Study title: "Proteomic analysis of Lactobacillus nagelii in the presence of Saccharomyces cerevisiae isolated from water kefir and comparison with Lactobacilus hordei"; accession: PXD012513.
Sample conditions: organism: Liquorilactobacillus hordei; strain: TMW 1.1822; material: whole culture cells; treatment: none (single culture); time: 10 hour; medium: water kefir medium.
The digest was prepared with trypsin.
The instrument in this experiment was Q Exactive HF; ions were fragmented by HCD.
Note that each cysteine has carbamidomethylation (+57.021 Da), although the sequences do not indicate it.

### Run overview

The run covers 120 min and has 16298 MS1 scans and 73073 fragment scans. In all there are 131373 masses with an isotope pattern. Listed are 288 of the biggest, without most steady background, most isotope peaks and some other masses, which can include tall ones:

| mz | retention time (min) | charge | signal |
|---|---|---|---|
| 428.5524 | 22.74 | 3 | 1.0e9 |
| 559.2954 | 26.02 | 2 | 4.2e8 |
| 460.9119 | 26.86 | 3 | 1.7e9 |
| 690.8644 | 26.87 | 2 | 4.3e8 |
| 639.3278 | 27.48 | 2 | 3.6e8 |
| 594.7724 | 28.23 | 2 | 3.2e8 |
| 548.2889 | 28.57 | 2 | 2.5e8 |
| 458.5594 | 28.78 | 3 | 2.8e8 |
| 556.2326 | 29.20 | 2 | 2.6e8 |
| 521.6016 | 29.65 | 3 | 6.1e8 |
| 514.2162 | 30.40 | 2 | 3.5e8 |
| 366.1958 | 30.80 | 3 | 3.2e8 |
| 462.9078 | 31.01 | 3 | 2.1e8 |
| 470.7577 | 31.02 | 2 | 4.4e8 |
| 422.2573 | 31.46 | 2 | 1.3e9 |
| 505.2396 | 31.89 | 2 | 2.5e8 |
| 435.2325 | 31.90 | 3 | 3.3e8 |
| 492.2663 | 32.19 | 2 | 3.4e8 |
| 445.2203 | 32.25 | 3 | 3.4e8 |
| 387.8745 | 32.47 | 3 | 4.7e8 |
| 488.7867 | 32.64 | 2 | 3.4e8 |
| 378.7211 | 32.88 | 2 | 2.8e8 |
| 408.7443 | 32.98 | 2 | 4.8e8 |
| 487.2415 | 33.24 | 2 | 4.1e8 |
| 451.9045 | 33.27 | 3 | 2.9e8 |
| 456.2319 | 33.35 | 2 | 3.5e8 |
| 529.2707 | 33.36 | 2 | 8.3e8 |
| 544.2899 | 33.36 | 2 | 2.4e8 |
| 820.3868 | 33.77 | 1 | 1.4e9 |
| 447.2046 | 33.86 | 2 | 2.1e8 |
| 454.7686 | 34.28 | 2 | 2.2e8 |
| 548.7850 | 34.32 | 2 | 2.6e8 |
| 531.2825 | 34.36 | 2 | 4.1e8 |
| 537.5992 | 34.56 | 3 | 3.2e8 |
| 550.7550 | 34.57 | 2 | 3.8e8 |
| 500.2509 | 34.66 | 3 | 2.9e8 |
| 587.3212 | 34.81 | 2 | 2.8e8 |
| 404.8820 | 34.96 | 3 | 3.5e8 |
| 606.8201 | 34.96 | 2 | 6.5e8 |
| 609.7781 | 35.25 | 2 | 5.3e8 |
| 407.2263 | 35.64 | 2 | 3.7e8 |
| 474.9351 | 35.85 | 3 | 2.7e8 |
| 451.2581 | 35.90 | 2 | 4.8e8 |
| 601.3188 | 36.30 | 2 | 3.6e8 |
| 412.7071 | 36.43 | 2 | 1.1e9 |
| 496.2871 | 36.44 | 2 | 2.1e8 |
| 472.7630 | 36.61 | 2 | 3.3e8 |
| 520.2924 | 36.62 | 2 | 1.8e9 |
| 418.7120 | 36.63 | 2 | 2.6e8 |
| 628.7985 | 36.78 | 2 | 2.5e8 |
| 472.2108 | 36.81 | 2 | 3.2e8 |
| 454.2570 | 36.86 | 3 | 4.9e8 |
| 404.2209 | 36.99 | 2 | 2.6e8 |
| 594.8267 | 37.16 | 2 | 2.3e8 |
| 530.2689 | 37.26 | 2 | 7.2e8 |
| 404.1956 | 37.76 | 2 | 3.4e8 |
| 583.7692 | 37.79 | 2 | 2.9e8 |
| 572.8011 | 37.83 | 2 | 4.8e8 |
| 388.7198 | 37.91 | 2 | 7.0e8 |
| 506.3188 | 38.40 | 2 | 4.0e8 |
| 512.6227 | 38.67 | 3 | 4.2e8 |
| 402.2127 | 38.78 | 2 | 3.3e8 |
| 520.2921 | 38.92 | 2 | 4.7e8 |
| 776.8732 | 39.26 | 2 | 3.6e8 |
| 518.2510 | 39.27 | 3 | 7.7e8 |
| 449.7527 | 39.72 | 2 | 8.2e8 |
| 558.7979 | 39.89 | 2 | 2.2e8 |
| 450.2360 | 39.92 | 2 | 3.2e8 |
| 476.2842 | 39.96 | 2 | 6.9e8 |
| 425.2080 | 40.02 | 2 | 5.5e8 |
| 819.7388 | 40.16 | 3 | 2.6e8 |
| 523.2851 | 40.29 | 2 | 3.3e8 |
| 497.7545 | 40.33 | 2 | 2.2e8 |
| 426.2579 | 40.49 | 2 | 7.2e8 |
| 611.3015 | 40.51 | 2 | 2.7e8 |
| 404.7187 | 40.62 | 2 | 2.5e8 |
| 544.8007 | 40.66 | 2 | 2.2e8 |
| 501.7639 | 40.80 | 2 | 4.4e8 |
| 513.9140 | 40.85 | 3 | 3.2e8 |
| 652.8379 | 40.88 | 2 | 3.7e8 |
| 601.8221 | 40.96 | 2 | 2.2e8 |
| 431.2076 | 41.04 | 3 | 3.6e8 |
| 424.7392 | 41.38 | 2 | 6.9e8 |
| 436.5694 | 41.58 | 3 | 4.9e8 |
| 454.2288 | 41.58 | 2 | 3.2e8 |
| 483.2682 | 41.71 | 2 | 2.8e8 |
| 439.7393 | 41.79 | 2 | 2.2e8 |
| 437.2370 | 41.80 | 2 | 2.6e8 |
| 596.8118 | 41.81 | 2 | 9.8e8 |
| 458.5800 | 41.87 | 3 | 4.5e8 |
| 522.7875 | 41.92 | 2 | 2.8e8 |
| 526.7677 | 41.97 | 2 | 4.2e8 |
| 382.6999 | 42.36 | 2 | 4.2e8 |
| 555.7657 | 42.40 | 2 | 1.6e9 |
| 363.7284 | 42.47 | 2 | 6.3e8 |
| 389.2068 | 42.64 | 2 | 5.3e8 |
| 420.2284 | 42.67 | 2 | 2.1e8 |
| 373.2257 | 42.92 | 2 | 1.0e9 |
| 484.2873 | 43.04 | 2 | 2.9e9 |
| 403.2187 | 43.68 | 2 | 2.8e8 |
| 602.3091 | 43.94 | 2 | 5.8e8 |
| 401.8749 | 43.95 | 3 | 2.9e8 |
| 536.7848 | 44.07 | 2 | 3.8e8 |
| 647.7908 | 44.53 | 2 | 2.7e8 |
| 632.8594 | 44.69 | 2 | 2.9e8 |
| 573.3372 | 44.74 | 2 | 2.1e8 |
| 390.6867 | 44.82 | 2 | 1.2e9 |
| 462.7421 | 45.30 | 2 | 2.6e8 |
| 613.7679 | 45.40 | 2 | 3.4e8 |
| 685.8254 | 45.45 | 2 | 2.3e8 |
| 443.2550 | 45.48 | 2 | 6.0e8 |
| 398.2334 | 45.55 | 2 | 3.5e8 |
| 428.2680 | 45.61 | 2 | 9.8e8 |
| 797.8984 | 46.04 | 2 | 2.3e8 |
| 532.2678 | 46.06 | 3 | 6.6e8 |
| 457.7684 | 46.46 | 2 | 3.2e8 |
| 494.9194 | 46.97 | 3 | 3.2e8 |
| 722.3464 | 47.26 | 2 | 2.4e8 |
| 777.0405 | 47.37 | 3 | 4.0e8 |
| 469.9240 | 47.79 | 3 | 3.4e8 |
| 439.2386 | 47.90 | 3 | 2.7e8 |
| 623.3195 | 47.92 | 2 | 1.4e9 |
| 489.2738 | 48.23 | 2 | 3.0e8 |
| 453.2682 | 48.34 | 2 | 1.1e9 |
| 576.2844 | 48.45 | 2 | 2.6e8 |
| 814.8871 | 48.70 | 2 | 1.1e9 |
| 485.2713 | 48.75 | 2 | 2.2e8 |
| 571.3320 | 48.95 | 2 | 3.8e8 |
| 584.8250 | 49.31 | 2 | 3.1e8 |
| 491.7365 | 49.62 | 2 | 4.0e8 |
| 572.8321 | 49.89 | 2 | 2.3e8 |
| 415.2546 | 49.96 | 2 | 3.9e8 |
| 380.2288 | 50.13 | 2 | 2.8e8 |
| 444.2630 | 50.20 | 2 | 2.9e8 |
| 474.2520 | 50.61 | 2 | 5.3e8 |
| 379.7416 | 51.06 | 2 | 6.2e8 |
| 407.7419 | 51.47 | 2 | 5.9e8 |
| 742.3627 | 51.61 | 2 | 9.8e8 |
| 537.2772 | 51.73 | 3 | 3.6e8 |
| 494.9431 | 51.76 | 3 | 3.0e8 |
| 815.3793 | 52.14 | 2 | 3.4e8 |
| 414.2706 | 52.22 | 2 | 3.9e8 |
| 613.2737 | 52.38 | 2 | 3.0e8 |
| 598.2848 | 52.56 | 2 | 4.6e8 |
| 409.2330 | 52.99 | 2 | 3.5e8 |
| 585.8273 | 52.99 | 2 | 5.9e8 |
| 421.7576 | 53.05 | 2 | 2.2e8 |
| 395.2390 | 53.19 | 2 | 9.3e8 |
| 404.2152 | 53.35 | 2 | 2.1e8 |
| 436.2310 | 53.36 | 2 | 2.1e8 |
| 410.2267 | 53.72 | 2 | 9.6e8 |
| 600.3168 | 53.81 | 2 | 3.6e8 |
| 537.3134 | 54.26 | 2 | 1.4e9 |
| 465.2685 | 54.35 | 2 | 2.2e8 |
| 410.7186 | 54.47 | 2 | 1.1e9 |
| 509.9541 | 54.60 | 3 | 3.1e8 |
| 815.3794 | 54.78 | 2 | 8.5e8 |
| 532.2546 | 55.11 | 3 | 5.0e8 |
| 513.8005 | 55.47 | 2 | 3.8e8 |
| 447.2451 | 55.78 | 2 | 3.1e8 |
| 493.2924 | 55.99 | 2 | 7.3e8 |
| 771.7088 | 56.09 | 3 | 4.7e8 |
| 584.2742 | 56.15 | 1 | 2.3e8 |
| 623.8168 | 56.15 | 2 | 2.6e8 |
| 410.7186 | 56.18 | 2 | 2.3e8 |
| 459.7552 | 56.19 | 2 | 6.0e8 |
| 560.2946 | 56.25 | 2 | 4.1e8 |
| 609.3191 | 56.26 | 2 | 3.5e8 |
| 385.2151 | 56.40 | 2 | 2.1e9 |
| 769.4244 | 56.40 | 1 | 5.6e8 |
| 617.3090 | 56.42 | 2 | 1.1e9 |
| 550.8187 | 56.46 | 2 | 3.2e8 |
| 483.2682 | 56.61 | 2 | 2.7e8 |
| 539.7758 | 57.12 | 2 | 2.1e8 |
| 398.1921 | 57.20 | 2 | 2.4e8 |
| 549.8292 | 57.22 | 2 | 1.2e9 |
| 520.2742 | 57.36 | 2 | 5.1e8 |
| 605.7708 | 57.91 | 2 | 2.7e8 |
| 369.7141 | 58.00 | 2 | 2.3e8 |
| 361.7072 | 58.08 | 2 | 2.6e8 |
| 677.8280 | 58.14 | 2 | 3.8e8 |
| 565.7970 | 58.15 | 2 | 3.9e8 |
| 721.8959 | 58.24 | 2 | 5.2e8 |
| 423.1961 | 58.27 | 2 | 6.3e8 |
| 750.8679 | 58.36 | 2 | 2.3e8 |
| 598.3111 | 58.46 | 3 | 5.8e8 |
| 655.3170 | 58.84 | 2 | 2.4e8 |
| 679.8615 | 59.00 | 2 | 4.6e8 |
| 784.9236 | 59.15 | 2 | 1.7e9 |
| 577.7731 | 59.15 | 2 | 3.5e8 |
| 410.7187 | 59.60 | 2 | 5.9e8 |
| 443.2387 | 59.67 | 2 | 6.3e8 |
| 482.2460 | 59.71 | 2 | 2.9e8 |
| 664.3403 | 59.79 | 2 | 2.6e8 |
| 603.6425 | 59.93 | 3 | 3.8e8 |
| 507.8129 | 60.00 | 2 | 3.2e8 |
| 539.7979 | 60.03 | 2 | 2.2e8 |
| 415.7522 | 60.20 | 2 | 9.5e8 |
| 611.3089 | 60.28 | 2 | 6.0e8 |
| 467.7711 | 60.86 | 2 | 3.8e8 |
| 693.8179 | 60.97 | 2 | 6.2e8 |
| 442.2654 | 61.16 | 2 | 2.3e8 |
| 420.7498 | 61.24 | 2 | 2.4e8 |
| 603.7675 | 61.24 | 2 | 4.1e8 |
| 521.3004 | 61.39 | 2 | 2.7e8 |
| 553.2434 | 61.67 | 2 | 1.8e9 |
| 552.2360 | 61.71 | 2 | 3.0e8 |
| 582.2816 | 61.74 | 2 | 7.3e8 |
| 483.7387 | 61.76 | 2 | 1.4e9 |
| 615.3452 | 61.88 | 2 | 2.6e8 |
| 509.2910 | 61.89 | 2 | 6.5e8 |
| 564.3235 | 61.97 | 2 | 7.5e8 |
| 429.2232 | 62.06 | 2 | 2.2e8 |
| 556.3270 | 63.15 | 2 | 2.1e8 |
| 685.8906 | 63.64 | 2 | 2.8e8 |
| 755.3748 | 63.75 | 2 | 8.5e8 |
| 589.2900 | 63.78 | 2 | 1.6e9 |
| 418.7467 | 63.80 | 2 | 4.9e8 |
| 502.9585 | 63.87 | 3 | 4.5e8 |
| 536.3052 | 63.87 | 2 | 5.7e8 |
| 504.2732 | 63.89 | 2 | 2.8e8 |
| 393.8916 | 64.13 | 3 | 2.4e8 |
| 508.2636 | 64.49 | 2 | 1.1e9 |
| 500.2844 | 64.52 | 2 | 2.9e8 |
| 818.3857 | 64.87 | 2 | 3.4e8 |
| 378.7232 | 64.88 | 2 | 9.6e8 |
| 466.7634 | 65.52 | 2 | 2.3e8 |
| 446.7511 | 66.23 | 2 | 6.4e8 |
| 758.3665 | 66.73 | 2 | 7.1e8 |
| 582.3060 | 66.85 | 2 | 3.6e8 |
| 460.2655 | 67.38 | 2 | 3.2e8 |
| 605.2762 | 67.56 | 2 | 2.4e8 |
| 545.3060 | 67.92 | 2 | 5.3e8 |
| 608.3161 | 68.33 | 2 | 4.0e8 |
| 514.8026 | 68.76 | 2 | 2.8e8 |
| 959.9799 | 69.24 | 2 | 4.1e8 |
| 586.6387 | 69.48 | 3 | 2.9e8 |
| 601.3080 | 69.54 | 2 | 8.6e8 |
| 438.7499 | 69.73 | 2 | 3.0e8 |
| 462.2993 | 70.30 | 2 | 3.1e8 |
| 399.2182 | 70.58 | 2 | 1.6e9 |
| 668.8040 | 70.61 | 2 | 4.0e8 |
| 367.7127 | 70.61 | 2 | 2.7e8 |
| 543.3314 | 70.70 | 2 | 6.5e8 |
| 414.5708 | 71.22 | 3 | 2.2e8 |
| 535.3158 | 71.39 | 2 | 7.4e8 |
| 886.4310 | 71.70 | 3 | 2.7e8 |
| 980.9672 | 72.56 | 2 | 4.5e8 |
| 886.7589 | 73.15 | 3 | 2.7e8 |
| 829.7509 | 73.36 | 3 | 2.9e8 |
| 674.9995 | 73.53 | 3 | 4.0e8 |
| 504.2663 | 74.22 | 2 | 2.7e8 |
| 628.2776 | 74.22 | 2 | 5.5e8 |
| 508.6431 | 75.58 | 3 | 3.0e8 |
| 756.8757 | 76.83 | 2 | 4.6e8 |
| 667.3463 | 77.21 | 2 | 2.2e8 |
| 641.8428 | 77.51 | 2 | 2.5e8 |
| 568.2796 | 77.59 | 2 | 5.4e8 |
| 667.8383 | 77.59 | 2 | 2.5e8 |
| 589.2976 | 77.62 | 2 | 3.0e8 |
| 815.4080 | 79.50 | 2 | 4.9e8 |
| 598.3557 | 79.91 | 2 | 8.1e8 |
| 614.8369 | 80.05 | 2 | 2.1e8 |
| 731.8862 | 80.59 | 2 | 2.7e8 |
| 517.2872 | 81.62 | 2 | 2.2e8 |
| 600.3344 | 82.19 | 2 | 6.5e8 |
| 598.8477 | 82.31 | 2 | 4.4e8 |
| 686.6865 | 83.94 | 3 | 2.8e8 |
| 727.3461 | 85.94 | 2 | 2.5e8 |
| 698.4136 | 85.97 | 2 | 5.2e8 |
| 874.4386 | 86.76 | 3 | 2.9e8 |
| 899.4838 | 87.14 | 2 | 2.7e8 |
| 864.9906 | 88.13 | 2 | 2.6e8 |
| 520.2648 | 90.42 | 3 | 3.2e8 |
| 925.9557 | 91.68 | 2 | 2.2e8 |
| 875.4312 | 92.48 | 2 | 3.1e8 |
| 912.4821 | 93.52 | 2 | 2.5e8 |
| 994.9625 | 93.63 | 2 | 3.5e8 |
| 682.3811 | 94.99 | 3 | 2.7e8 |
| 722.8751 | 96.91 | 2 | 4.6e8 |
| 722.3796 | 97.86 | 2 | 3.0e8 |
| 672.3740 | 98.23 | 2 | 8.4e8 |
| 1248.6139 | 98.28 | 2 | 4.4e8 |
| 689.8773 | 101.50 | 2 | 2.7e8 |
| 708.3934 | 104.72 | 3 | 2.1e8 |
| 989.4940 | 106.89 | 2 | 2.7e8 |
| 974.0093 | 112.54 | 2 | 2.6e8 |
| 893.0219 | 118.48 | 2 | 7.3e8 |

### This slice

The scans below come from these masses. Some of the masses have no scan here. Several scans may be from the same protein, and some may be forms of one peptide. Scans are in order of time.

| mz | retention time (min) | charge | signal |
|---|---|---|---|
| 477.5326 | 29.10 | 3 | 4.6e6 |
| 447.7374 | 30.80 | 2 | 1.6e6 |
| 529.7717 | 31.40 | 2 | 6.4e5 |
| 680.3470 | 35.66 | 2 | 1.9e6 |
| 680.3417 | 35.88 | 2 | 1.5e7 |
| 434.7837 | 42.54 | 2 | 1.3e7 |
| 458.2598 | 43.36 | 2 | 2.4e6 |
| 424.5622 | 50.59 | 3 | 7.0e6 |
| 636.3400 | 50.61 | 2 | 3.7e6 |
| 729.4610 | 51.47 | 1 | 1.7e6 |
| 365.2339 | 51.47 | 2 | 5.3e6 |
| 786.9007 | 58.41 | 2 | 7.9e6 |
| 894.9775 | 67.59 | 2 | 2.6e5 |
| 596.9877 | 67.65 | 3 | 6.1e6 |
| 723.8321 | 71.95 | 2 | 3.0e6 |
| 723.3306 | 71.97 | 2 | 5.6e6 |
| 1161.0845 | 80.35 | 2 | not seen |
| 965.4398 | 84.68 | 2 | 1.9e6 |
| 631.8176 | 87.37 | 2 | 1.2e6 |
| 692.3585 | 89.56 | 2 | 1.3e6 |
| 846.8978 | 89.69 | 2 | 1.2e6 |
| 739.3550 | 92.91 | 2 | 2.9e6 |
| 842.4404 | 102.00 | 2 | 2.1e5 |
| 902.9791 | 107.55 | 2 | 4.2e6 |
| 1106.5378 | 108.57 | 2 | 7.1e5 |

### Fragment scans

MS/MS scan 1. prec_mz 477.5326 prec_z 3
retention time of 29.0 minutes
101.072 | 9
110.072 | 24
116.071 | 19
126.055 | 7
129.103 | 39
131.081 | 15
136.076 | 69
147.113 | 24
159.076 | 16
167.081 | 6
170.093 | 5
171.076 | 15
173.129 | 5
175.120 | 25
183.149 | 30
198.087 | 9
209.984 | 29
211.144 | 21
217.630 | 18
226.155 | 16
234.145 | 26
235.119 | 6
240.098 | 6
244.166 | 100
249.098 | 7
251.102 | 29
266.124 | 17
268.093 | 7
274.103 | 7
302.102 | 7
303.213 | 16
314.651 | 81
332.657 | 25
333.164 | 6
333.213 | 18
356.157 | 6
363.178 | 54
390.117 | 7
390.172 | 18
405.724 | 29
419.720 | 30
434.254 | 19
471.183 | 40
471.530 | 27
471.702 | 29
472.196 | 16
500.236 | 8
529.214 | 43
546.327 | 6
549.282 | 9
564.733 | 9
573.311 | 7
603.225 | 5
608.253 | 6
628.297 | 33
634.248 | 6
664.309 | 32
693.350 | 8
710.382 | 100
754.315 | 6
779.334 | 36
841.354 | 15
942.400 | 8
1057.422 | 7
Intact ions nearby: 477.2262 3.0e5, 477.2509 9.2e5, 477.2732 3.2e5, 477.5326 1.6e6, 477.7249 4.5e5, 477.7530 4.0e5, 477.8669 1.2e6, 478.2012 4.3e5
Suggested sequence: unidentified

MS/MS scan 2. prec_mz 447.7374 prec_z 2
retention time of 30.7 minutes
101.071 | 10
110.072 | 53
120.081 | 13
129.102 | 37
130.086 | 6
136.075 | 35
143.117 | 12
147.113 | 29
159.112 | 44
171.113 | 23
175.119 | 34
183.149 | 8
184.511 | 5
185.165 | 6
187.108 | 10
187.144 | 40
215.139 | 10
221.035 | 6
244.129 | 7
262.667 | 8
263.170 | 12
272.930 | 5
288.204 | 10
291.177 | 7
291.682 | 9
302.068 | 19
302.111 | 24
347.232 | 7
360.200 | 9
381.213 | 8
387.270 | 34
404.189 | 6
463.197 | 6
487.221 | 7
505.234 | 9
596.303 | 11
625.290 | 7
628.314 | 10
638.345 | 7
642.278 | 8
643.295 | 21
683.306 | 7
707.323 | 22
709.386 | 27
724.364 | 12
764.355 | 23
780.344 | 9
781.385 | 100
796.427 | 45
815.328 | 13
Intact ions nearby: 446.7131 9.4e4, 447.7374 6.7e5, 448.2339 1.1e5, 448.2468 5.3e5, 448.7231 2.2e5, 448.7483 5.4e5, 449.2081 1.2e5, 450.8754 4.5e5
Suggested sequence: IGQTNSFK
Estimated confidence: 0.99
Peaks accounted for: 101.07 Imm-Q, 120.08 Imm-F, 129.10 y1-H2O, 130.09 y1-NH3, 143.12 a2, 147.11 y1, 171.11 b2, 381.21 y3, 596.30 y5, 724.36 y6, 764.36 y7-NH3, 781.39 y7

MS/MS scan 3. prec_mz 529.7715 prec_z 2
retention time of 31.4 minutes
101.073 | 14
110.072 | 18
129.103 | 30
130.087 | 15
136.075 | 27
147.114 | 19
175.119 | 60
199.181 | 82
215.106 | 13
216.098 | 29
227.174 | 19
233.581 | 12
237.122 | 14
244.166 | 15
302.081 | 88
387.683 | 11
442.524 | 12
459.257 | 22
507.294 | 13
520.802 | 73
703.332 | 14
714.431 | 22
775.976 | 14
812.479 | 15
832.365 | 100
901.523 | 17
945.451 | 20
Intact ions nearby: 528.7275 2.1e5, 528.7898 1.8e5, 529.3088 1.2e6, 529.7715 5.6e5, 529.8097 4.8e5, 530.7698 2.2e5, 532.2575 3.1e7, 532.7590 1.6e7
Suggested sequence: ILEDEPQSK
Estimated confidence: 0.95
Peaks accounted for: 129.10 y1-H2O, 130.09 y1-NH3, 147.11 y1, 199.18 a2, 227.17 b2, 459.26 y4, 703.33 y6, 832.37 y7, 945.45 y8

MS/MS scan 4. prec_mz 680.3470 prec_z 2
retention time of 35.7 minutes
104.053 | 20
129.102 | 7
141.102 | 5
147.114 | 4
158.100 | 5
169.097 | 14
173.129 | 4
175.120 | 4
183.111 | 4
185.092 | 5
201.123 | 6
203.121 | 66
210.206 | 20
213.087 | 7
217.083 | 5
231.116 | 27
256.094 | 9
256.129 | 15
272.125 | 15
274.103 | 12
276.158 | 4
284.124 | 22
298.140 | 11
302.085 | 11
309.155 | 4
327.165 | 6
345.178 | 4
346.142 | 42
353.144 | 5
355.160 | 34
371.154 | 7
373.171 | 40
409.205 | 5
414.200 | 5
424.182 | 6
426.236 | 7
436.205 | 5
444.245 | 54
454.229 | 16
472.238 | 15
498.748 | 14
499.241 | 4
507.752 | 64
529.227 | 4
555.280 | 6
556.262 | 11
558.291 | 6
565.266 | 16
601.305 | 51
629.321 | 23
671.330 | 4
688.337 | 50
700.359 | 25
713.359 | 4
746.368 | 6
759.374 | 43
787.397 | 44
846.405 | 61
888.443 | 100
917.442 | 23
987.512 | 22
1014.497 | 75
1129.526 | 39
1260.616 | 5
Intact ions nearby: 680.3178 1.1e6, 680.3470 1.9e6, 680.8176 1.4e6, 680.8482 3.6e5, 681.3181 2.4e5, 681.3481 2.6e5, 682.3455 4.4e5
Suggested sequence: VGDTVTSAANPAEK
Estimated confidence: 0.90
Peaks accounted for: 129.10 a2, 147.11 y1, 256.09 internal GDT-H2O, 272.13 b3, 274.10 internal GDT, 276.16 y2, 298.14 internal PAE, 345.18 a4, 355.16 b4-H2O, 373.17 b4, 426.24 y4-H2O, 436.21 y9-NH3++, 444.25 y4, 454.23 b5-H2O, 472.24 b5, 555.28 b6-H2O, 558.29 y5, 629.32 y6, 671.33 precursor-H2O++, 700.36 y7, 713.36 b8-H2O, 787.40 y8, 888.44 y9, 987.51 y10, 1260.62 y13

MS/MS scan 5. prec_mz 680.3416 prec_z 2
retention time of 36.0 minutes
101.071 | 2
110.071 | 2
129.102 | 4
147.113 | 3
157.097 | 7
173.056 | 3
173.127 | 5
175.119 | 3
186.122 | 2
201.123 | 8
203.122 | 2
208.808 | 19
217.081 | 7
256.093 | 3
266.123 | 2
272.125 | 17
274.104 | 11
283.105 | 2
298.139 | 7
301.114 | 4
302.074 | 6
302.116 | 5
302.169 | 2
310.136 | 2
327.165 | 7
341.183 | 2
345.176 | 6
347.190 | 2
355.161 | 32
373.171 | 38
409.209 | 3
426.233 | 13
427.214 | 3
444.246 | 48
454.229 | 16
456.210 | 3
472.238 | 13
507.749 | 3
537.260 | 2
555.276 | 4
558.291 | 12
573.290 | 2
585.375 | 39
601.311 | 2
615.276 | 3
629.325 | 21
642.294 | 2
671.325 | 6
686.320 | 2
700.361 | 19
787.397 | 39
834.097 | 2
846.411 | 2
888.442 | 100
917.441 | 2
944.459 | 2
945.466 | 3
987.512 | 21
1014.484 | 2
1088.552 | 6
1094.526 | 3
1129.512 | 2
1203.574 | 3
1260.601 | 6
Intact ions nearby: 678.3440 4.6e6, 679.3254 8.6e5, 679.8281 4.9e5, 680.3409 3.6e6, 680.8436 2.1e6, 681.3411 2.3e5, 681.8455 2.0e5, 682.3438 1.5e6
The same precursor as scan 4 and at about the same time. Recurring here: scan 4's y4, y5, y6, y7, y8, y9, y10 and y13.
Suggested sequence: VGDTVTSAANPAEK
Estimated confidence: 0.99
Peaks accounted for: 129.10 a2, 147.11 y1, 157.10 b2, 173.06 internal GD, 173.13 internal TV-CO, 201.12 internal TV, 217.08 internal DT, 256.09 internal GDT-H2O, 272.13 b3, 274.10 internal GDT, 298.14 internal PAE, 302.17 internal TVT, 345.18 a4, 347.19 y3, 355.16 b4-H2O, 373.17 b4, 426.23 y4-H2O, 427.21 y4-NH3, 444.25 y4, 454.23 b5-H2O, 472.24 b5, 555.28 b6-H2O, 558.29 y5, 573.29 b6, 629.33 y6, 671.33 precursor-H2O++, 700.36 y7, 787.40 y8, 888.44 y9, 987.51 y10, 1088.55 y11, 1203.57 y12, 1260.60 y13

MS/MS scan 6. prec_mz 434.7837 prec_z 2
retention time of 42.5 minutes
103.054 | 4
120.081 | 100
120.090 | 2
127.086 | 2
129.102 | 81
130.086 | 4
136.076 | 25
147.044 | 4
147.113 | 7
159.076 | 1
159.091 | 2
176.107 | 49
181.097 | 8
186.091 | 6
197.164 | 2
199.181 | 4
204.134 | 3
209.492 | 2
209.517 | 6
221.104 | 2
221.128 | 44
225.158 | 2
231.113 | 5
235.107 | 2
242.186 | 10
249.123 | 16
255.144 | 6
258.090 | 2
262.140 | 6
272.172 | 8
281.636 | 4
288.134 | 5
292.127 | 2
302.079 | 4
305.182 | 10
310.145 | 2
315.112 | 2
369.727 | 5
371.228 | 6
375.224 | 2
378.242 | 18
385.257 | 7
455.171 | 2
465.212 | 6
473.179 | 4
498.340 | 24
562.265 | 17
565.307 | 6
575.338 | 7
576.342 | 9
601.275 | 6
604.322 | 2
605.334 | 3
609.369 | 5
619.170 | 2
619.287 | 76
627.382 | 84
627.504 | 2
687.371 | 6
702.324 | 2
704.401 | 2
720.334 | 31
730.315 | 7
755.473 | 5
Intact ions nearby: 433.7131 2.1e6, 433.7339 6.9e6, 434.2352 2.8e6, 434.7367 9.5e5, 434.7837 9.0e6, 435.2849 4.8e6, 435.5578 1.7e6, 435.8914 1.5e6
Suggested sequence: LKEIIPR
Estimated confidence: 0.99
Peaks accounted for: 225.16 b2-NH3, 242.19 b2, 255.14 y2-NH3, 272.17 y2, 369.73 y6-NH3++, 371.23 b3, 378.24 y6++, 385.26 y3, 498.34 y4, 609.37 y5-H2O, 627.38 y5, 755.47 y6

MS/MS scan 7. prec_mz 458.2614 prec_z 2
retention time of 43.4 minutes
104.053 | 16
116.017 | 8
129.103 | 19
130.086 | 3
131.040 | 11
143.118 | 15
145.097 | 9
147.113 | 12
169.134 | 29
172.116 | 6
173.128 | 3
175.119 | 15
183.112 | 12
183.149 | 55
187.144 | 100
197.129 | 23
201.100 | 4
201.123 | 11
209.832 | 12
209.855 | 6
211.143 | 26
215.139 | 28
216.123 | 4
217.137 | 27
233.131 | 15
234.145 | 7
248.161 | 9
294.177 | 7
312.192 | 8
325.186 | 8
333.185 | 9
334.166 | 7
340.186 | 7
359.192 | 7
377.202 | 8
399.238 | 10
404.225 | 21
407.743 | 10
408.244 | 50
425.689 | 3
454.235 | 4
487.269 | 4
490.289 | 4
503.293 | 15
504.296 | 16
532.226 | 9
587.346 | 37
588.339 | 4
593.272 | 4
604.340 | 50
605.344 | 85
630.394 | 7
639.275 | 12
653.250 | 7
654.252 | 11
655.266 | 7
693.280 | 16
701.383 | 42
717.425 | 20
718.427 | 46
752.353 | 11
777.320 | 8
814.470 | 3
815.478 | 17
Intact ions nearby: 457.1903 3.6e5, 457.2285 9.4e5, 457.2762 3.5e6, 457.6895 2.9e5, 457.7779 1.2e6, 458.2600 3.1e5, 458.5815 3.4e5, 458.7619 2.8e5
Suggested sequence: TLNPIETK
Estimated confidence: 0.99
Peaks accounted for: 129.10 y1-H2O, 130.09 y1-NH3, 147.11 y1, 187.14 a2, 197.13 b2-H2O, 215.14 b2, 248.16 y2, 294.18 y5++, 325.19 internal LNP, 340.19 internal PIE, 359.19 y3-H2O, 377.20 y3, 407.74 y7++, 490.29 y4, 587.35 y5, 701.38 y6, 814.47 y7

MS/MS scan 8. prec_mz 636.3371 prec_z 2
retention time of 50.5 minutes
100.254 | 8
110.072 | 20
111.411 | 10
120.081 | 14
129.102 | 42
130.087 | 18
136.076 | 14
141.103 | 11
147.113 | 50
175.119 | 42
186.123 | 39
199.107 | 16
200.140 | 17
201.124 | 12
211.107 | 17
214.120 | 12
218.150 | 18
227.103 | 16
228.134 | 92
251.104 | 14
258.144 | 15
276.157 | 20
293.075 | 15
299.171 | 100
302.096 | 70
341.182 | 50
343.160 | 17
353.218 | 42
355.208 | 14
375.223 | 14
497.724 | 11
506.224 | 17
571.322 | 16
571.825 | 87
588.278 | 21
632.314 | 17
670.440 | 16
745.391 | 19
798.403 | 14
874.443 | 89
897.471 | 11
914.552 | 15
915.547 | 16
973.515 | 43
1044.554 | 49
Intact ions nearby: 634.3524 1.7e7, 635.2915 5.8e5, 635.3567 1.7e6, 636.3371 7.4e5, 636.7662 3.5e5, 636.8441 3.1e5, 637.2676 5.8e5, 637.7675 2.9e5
Suggested sequence: LNAVELNYHAK
Estimated confidence: 0.90
Peaks accounted for: 110.07 Imm-H, 129.10 y1-H2O, 130.09 y1-NH3, 136.08 Imm-Y, 147.11 y1, 200.14 a2, 201.12 y2-NH3, 211.11 b2-NH3, 218.15 y2, 228.13 b2, 299.17 b3, 355.21 y3, 632.31 y5, 745.39 y6, 874.44 y7, 973.52 y8, 1044.55 y9

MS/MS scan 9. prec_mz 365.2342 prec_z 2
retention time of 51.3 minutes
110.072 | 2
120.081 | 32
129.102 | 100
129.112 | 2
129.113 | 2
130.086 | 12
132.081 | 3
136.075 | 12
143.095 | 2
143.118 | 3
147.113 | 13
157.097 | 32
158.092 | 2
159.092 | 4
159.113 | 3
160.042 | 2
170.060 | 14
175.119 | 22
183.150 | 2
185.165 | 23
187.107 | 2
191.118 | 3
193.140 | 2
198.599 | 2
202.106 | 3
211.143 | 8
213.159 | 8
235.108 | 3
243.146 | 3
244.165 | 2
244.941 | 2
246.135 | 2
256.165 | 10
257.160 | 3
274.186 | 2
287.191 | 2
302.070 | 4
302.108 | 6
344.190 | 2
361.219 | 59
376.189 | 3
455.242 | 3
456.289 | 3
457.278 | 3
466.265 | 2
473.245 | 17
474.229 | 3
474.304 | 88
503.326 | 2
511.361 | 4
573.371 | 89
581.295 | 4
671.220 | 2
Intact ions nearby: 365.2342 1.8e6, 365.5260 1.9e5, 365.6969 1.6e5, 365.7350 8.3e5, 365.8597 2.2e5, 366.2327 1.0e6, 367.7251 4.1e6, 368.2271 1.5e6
Suggested sequence: GVVLSVR
Estimated confidence: 0.99
Peaks accounted for: 129.10 a2, 129.11 Imm-R, 157.10 b2, 158.09 y1-NH3, 159.11 internal SV-CO, 175.12 y1, 185.17 internal VL-CO, 187.11 internal SV, 213.16 internal VL, 256.17 b3, 257.16 y2-NH3, 274.19 y2, 287.19 y5++, 344.19 y3-NH3, 361.22 y3, 457.28 y4-NH3, 474.30 y4, 573.37 y5

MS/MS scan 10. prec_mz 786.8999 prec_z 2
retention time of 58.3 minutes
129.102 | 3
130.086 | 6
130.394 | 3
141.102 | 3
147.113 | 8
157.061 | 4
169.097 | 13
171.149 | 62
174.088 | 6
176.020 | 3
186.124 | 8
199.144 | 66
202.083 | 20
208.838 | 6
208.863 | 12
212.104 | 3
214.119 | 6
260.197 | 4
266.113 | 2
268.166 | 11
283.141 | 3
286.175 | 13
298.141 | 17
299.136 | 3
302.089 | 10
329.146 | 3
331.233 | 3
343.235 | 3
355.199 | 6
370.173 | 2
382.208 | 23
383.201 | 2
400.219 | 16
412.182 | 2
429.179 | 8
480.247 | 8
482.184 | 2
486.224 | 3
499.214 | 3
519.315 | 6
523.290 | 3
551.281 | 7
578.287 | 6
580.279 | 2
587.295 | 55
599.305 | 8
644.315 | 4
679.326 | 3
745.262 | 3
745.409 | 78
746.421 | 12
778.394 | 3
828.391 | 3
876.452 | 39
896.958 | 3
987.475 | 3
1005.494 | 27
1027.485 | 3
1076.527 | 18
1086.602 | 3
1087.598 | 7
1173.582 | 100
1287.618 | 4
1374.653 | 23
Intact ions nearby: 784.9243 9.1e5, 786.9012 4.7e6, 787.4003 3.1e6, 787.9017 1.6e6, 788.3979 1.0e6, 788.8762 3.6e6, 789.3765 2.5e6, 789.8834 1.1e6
Suggested sequence: VVSNPAEMPESTAIK
Estimated confidence: 0.99
Peaks accounted for: 129.10 y1-H2O, 130.09 y1-NH3, 141.10 internal PA-CO, 147.11 y1, 169.10 internal PA, 171.15 a2, 174.09 internal SN-CO, 199.14 b2, 202.08 internal SN, 212.10 internal NP, 260.20 y2, 268.17 b3-H2O, 283.14 internal NPA, 286.18 b3, 298.14 internal PAE, 299.14 internal SNP, 331.23 y3, 370.17 internal SNPA, 382.21 b4-H2O, 400.22 b4, 412.18 internal NPAE, 429.18 internal PAEM, 480.25 b5-NH3, 519.32 y5, 551.28 b6-NH3, 578.29 y11-H2O++, 587.30 y11++, 599.31 internal PESTAI, 644.32 y12++, 679.33 y13-NH3++, 745.41 y7, 778.39 precursor-NH3++, 828.39 b8, 876.45 y8, 987.48 y9-H2O, 1005.49 y9, 1076.53 y10, 1173.58 y11, 1287.62 y12, 1374.65 y13

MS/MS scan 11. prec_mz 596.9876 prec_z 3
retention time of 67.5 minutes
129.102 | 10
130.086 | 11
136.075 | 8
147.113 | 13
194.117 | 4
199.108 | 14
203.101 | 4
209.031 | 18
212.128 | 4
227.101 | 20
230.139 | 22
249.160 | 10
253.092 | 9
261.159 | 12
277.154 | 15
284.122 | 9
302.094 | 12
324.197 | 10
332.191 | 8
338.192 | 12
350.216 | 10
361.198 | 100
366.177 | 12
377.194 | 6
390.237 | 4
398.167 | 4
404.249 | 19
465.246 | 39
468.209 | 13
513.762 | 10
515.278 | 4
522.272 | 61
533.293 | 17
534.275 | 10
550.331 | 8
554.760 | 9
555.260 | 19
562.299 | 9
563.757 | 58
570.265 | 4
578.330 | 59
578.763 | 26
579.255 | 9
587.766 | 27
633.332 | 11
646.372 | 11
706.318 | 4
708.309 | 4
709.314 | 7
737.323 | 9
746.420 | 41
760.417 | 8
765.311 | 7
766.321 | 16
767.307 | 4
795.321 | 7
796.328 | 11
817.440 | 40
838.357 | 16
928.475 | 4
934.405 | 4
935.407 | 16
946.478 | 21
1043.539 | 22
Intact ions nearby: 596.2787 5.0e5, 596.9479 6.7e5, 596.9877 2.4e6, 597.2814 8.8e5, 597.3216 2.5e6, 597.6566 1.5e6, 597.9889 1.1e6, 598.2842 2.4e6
Suggested sequence: IVHDIPAPEGNLEGSLK
Estimated confidence: 0.99
Peaks accounted for: 129.10 y1-H2O, 130.09 y1-NH3, 147.11 y1, 194.12 y4-NH3++, 284.12 internal PEG, 338.19 b6++, 350.22 b3, 366.18 internal HDI, 398.17 internal PEGN, 404.25 y4, 465.25 b4, 513.76 y10-NH3++, 515.28 b10++, 522.27 y10++, 533.29 y5, 550.33 a5, 578.33 b5, 646.37 y6, 746.42 b7, 760.42 y7, 817.44 y8, 928.48 y9-H2O, 946.48 y9, 1043.54 y10

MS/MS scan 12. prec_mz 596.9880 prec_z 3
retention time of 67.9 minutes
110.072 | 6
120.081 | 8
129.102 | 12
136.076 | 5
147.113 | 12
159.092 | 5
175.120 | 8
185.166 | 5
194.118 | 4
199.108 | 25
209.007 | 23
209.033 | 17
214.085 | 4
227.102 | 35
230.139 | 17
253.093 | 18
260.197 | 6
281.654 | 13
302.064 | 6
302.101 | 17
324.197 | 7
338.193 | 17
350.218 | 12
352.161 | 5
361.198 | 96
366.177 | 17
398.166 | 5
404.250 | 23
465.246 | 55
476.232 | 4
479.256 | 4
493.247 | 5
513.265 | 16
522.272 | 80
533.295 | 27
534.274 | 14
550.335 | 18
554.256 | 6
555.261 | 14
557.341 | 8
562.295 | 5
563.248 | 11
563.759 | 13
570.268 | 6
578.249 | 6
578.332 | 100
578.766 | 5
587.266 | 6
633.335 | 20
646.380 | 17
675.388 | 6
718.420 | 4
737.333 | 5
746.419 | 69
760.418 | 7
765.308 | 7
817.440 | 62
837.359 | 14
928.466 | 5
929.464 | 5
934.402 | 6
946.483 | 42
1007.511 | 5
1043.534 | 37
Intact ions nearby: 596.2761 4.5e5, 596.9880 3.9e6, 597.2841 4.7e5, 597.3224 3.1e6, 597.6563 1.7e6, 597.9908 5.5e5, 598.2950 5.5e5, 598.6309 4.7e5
Same precursor as scan 11 and at about the same time. Recurring here: that scan's y4, y5, y6, y7, y8, y9, y10 and y10++.
Suggested sequence: IVHDIPAPEGNLEGSLK
Estimated confidence: 0.99
Peaks accounted for: 110.07 Imm-H, 129.10 y1-H2O, 147.11 y1, 185.17 a2, 194.12 y4-NH3++, 199.11 internal PE-CO, 227.10 internal PE, 253.09 internal HD, 260.20 y2, 338.19 b6++, 350.22 b3, 352.16 internal VHD, 366.18 internal HDI, 398.17 internal PEGN, 404.25 y4, 465.25 b4, 513.27 y10-H2O++, 522.27 y10++, 533.30 y5, 550.34 a5, 578.33 b5, 646.38 y6, 675.39 b6, 718.42 a7, 746.42 b7, 760.42 y7, 817.44 y8, 928.47 y9-H2O, 929.46 y9-NH3, 946.48 y9, 1043.53 y10

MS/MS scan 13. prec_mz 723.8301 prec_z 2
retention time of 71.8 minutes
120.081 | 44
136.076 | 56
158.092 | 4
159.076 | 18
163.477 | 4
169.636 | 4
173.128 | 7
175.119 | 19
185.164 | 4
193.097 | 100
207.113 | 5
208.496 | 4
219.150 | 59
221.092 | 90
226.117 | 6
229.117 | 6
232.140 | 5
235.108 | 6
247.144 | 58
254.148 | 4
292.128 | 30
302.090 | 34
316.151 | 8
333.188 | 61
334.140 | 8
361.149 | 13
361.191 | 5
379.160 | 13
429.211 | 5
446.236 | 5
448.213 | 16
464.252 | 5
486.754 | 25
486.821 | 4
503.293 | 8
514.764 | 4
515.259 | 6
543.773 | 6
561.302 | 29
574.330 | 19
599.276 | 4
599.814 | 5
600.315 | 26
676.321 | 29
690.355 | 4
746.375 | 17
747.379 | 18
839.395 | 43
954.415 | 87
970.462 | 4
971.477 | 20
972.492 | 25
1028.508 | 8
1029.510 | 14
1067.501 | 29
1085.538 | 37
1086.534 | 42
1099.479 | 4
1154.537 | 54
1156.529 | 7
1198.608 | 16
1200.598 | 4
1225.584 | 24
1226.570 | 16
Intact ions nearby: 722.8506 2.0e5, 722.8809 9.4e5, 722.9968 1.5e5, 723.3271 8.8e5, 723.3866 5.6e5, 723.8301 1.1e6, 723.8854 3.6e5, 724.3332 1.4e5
Suggested sequence: GYASLDYDLDGTR isolated at M+1
Estimated confidence: 0.99
Peaks accounted for: 136.08 Imm-Y, 158.09 y1-NH3, 159.08 internal AS, 175.12 y1, 193.10 a2, 207.11 internal YA-CO, 221.09 b2, 229.12 internal LD, 235.11 internal YA, 292.13 b3, 316.15 internal SLD, 333.19 y3, 361.15 b4-H2O, 379.16 b4, 448.21 y4, 561.30 y5, 676.32 y6, 839.40 y7, 954.42 y8, 1067.50 y9, 1154.54 y10, 1225.58 y11

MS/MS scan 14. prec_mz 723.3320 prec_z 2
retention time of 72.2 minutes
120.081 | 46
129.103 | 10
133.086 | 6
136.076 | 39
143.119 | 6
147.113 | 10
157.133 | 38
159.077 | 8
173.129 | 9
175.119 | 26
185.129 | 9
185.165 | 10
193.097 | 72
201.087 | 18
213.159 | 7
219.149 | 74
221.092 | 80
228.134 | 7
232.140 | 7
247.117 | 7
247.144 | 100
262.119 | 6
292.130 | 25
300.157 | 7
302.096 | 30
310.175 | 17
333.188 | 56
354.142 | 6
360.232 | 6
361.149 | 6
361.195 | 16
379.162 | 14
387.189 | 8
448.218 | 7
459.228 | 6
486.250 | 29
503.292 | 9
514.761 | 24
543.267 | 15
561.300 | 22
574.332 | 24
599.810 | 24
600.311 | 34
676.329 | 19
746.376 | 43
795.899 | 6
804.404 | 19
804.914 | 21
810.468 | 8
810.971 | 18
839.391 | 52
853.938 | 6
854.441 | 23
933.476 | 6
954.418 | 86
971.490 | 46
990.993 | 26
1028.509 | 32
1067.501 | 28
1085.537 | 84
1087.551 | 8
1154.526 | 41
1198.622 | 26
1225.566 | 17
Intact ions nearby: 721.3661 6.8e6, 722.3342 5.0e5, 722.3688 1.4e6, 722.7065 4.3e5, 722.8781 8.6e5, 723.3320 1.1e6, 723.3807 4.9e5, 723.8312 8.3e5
Suggested sequence: GYASLDYDLDGTR
Estimated confidence: 0.99
Peaks accounted for: 136.08 Imm-Y, 175.12 y1, 193.10 a2, 221.09 b2, 292.13 b3, 333.19 y3, 361.15 b4-H2O, 379.16 b4, 387.19 internal ASLD, 448.22 y4, 561.30 y5, 676.33 y6, 839.39 y7, 954.42 y8, 1067.50 y9, 1154.53 y10, 1225.57 y11

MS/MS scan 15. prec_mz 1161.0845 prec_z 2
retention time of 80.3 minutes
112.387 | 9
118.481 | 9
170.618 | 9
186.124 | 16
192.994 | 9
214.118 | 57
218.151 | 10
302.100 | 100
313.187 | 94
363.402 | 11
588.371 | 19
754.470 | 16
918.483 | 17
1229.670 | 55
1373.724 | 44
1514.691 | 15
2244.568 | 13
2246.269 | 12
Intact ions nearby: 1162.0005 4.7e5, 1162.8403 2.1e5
Suggested sequence: VNVIYEMPLSEIIFDFFDK isolated at M+2
Estimated confidence: 0.40
Peaks accounted for: 186.12 a2, 214.12 b2, 313.19 b3, 1373.72 y11

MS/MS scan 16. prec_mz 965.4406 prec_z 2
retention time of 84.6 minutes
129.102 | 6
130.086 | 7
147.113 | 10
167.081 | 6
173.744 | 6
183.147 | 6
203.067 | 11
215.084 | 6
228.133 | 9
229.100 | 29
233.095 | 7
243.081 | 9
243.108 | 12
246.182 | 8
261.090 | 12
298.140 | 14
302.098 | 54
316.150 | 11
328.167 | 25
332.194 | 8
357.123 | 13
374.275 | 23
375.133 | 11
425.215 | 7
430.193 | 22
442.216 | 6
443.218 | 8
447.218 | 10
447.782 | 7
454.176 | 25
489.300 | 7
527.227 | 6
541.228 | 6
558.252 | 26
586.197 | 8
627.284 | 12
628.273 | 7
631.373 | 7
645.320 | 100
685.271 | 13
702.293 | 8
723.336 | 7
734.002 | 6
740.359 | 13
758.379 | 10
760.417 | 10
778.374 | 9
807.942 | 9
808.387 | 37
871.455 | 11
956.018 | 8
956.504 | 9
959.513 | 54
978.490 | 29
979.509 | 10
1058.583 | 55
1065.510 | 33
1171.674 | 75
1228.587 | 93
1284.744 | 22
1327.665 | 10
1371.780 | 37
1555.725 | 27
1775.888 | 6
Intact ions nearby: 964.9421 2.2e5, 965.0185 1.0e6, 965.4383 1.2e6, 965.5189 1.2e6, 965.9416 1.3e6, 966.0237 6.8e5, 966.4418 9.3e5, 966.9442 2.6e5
Suggested sequence: EMNPMVYSGLYPTDNAK
Estimated confidence: 0.99
Peaks accounted for: 129.10 y1-H2O, 130.09 y1-NH3, 147.11 y1, 229.10 internal PM, 233.10 a2, 243.08 b2-H2O, 261.09 b2, 328.17 internal PMV, 332.19 y3, 357.12 b3-H2O, 375.13 b3, 430.19 y4-NH3, 447.22 y4, 454.18 b4-H2O, 586.20 b5-NH3, 645.32 y6, 685.27 b6-NH3, 702.29 b6, 778.37 y14++, 808.39 y7, 978.49 y9, 1065.51 y10, 1228.59 y11, 1327.67 y12, 1555.73 y14
Likely interfering peptide: DSLNQSIIVAQEAADKVK/2 at m/z 965.02, with 203.07 b2, 246.18 y2, 316.15 b3, 374.28 y3, 489.30 y4, 558.25 b5, 631.37 y6, 760.42 y7, 871.46 b8, 959.51 y9, 1058.58 y10, 1171.67 y11, 1284.74 y12, 1371.78 y13

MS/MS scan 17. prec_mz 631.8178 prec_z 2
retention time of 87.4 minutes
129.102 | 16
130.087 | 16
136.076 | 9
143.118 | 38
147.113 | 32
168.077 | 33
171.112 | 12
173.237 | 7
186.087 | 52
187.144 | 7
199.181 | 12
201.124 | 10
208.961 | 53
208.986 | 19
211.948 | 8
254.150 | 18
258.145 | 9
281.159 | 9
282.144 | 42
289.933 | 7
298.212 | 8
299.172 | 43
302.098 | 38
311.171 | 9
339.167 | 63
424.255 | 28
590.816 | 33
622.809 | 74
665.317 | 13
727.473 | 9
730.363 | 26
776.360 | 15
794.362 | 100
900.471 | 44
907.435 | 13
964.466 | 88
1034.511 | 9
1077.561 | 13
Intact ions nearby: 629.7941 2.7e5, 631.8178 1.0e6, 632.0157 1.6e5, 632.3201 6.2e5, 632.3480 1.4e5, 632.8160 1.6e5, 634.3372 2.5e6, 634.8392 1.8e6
Suggested sequence: QGIGIEEM[Oxidation]LEK
Estimated confidence: 0.99
Peaks accounted for: 129.10 y1-H2O, 130.09 y1-NH3, 143.12 internal GI-CO, 147.11 y1, 168.08 b2-H2O, 171.11 internal GI, 186.09 b2, 258.15 y2-H2O, 281.16 b3-H2O, 282.14 b3-NH3, 299.17 b3, 339.17 b4-NH3, 622.81 precursor-H2O++, 665.32 y5, 730.36 y6-CH4SO, 794.36 y6, 900.47 y8-CH4SO, 907.44 y7, 964.47 y8, 1077.56 y9

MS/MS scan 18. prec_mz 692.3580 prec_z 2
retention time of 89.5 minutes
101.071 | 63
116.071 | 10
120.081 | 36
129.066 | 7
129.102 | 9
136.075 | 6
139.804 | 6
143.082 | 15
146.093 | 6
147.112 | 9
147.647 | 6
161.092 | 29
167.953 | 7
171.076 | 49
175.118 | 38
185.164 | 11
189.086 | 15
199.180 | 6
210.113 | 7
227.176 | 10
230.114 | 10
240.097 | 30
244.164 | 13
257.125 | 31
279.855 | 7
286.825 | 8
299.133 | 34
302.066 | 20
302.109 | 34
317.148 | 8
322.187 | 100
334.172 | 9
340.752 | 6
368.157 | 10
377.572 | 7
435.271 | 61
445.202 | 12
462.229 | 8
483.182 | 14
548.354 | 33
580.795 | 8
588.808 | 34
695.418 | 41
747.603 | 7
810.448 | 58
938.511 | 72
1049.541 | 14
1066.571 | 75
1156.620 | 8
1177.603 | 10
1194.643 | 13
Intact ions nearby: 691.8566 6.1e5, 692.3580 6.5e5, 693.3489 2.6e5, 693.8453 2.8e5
Suggested sequence: STQQQDFLIFR isolated at M+1
Estimated confidence: 0.99
Peaks accounted for: 101.07 Imm-Q, 120.08 Imm-F, 161.09 a2, 171.08 b2-H2O, 175.12 y1, 189.09 b2, 199.18 internal LI-CO, 227.18 internal LI, 230.11 internal TQ, 257.13 internal QQ, 299.13 b3-H2O, 317.15 b3, 322.19 y2, 435.27 y3, 445.20 b4, 548.35 y4, 588.81 y9-H2O++, 695.42 y5, 810.45 y6, 938.51 y7, 1049.54 y8-NH3, 1066.57 y8, 1177.60 y9-NH3

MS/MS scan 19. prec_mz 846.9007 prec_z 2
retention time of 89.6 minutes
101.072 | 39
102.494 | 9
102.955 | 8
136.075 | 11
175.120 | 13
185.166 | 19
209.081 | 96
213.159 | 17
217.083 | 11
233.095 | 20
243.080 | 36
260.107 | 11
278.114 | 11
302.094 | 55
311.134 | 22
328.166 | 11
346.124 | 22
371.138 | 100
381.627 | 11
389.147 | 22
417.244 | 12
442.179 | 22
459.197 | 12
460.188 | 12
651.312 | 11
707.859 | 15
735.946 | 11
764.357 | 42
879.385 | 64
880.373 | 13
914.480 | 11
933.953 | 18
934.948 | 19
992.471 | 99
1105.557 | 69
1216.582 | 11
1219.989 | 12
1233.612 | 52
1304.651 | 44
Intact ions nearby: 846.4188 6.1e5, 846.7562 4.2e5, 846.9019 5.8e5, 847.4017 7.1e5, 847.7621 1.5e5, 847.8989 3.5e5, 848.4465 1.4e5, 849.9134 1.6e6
Suggested sequence: EMQAQLLDSMELER
Estimated confidence: 0.99
Peaks accounted for: 101.07 Imm-Q, 175.12 y1, 233.10 a2, 243.08 b2-H2O, 260.11 internal MQ, 371.14 b3-H2O, 389.15 b3, 417.24 y3, 442.18 b4-H2O, 460.19 b4, 707.86 y12-H2O++, 764.36 y6, 879.39 y7, 992.47 y8, 1105.56 y9, 1216.58 y10-NH3, 1233.61 y10, 1304.65 y11

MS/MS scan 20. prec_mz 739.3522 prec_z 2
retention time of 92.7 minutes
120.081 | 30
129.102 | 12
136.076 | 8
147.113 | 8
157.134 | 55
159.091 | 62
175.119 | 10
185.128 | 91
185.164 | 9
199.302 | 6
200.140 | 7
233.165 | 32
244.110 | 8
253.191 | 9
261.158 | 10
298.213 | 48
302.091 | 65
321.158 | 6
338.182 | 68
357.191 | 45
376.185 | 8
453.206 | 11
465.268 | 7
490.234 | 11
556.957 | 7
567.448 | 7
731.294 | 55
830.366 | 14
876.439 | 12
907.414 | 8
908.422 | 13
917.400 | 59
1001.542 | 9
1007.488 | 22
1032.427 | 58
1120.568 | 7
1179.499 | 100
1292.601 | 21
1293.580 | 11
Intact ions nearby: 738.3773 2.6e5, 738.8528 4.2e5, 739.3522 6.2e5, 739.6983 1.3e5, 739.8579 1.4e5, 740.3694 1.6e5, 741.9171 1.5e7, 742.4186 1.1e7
Suggested sequence: ALIFDSVYDDYR isolated at M+1
Estimated confidence: 0.99
Peaks accounted for: 120.08 Imm-F, 136.08 Imm-Y, 157.13 a2, 175.12 y1, 185.13 b2, 233.17 internal IF-CO, 261.16 internal IF, 298.21 b3, 321.16 y2-NH3, 338.18 y2, 376.19 internal IFD, 453.21 y3, 731.29 y5, 830.37 y6, 917.40 y7, 1032.43 y8, 1179.50 y9, 1292.60 y10

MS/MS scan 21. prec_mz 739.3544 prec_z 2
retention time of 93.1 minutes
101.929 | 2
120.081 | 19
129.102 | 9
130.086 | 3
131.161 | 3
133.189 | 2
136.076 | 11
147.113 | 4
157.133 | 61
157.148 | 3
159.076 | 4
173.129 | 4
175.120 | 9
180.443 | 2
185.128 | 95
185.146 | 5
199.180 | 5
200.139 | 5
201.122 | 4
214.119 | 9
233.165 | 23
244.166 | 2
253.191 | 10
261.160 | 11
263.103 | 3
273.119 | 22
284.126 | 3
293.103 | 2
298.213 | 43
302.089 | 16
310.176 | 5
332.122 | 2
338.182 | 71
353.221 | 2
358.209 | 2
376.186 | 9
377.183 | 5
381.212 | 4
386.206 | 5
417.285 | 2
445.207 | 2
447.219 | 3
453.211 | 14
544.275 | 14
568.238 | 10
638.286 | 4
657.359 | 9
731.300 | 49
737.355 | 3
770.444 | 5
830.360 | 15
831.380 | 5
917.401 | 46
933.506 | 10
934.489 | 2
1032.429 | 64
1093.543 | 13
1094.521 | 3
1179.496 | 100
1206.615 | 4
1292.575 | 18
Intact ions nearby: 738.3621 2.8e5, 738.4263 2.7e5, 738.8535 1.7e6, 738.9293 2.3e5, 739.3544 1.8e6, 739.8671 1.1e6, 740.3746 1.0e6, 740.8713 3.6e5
Suggested sequence: ALIFDSVYDDYR isolated at M+1
Estimated confidence: 0.99
Peaks accounted for: 120.08 Imm-F, 136.08 Imm-Y, 157.13 a2, 175.12 y1, 185.13 b2, 233.17 internal IF-CO, 261.16 internal IF, 263.10 internal FD, 298.21 b3, 338.18 y2, 376.19 internal IFD, 453.21 y3, 568.24 y4, 638.29 y10-NH3++, 731.30 y5, 830.36 y6, 917.40 y7, 1032.43 y8, 1179.50 y9, 1292.58 y10

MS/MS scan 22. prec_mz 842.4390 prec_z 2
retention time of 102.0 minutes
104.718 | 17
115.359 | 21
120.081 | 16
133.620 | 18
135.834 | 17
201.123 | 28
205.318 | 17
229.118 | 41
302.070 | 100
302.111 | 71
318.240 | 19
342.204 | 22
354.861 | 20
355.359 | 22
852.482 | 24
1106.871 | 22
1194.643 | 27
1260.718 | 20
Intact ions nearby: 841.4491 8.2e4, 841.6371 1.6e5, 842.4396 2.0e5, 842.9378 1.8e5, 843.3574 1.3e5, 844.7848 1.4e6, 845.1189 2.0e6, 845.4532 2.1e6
Suggested sequence: DLLM[Oxidation]AGDVGYLTASIK isolated at M+1
Estimated confidence: 0.90
Peaks accounted for: 201.12 a2, 229.12 b2, 342.20 b3, 852.48 y8, 1194.64 y12

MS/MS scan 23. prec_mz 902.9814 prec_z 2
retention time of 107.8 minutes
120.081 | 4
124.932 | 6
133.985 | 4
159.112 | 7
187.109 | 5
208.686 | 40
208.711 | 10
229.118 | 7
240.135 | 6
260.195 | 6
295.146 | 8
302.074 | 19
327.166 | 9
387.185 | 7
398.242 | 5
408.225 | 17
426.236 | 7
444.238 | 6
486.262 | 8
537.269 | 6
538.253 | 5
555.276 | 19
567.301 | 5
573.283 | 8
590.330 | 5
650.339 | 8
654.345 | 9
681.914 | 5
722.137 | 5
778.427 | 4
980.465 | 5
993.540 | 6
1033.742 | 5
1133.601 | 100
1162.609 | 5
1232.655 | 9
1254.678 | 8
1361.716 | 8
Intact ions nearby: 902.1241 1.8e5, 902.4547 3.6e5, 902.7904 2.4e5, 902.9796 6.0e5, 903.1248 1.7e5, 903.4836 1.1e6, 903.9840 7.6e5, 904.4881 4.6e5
Suggested sequence: SVGTVEVPQEAFMAVLK
Estimated confidence: 0.90
Peaks accounted for: 120.08 Imm-F, 159.11 a2, 187.11 b2, 229.12 internal VE, 260.20 y2, 327.17 b4-H2O, 387.19 internal GTVE, 426.24 b5-H2O, 444.24 b5, 555.28 b6-H2O, 567.30 y10++, 573.28 b6, 654.35 b7-H2O, 1133.60 y10, 1232.66 y11, 1361.72 y12

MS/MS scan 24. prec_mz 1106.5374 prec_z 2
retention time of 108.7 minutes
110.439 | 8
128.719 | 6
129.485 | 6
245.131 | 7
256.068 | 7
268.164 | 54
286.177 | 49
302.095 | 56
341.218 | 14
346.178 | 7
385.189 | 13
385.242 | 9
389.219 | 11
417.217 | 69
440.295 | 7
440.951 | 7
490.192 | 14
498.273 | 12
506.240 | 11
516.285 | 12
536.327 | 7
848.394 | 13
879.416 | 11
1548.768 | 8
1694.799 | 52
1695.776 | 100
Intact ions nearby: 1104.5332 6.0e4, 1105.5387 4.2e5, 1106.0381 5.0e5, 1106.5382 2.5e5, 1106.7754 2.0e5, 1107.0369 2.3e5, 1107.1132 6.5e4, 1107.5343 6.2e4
Suggested sequence: ATIMVPN[Deamidated]DYVGAVMELCQAK isolated at M+1
Estimated confidence: 0.55
Other candidates: ATIMVPNDYVGAVMELCQAK isolated at M+2 [0.30]
A deamidated peptide is hard to tell from a heavier isotope of the unmodified one.
Fragments explained for the leading candidate: 245.13 internal IM, 268.16 b3-H2O, 286.18 b3, 346.18 internal TIM, 417.22 b4, 498.27 b5-H2O, 506.24 y4, 516.29 b5, 848.39 y15++, 879.42 y7, 1695.78 y15

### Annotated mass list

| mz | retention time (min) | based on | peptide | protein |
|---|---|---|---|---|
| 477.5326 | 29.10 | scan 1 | unknown | - |
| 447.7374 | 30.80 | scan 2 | IGQTNSFK | AraC family transcriptional regulator (A0A3Q8CD98) |
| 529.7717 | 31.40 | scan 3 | ILEDEPQSK | AraC family transcriptional regulator (A0A3Q8CD98) |
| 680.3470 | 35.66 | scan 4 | VGDTVTSAANPAEK | lepA |
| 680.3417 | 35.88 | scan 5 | VGDTVTSAANPAEK | lepA |
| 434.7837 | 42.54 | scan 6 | LKEIIPR | lepA |
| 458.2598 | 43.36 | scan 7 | TLNPIETK | AraC family transcriptional regulator (A0A3Q8CD98) |
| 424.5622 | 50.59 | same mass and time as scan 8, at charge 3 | LNAVELNYHAK | lepA |
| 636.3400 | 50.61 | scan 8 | LNAVELNYHAK | lepA |
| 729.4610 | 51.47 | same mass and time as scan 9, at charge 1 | GVVLSVR | lepA |
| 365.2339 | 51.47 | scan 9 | GVVLSVR | lepA |
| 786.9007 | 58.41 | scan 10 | VVSNPAEMPESTAIK | lepA |
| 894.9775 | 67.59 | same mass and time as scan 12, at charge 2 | IVHDIPAPEGNLEGSLK | lepA |
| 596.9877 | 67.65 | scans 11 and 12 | IVHDIPAPEGNLEGSLK | lepA |
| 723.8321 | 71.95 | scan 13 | GYASLDYDLDGTR isolated at M+1 | lepA |
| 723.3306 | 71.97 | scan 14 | GYASLDYDLDGTR | lepA |
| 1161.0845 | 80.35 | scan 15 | VNVIYEMPLSEIIFDFFDK isolated at M+2 (only a guess) | lepA, if the peptide is right |
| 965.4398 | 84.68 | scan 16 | EMNPMVYSGLYPTDNAK | lepA |
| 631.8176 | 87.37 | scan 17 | QGIGIEEM[Oxidation]LEK | lepA |
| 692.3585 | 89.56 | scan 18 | STQQQDFLIFR isolated at M+1 | AraC family transcriptional regulator (A0A3Q8CD98) |
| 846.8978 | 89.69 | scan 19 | EMQAQLLDSMELER | lepA |
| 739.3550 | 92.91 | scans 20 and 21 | ALIFDSVYDDYR isolated at M+1 | lepA |
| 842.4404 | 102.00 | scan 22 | DLLM[Oxidation]AGDVGYLTASIK isolated at M+1 | lepA |
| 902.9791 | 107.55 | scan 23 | SVGTVEVPQEAFMAVLK | lepA |
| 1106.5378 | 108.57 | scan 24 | ATIMVPN[Deamidated]DYVGAVMELCQAK isolated at M+1 (uncertain) | lepA |

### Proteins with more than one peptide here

- Scans 2, 3, 7 and 18: 4 peptides of AraC family transcriptional regulator (BSQ49_10785, A0A3Q8CD98, Liquorilactobacillus hordei). These scans cover residues 12-19, 38-45, 158-168 and 214-222 of its 327 residues.
- Scans 4, 5, 6, 8, 9, 10, 11, 12, 13, 14, 16, 17, 19, 20, 21, 22, 23 and 24: 14 peptides of Elongation factor 4 (lepA, A0A3S6QQD7, Liquorilactobacillus hordei). These scans cover residues 44-57, 65-75, 174-220, 257-272, 279-292, 299-315, 392-406, 415-434, 474-486, 525-531 and 587-603 of its 607 residues. Scan 15 may belong here too.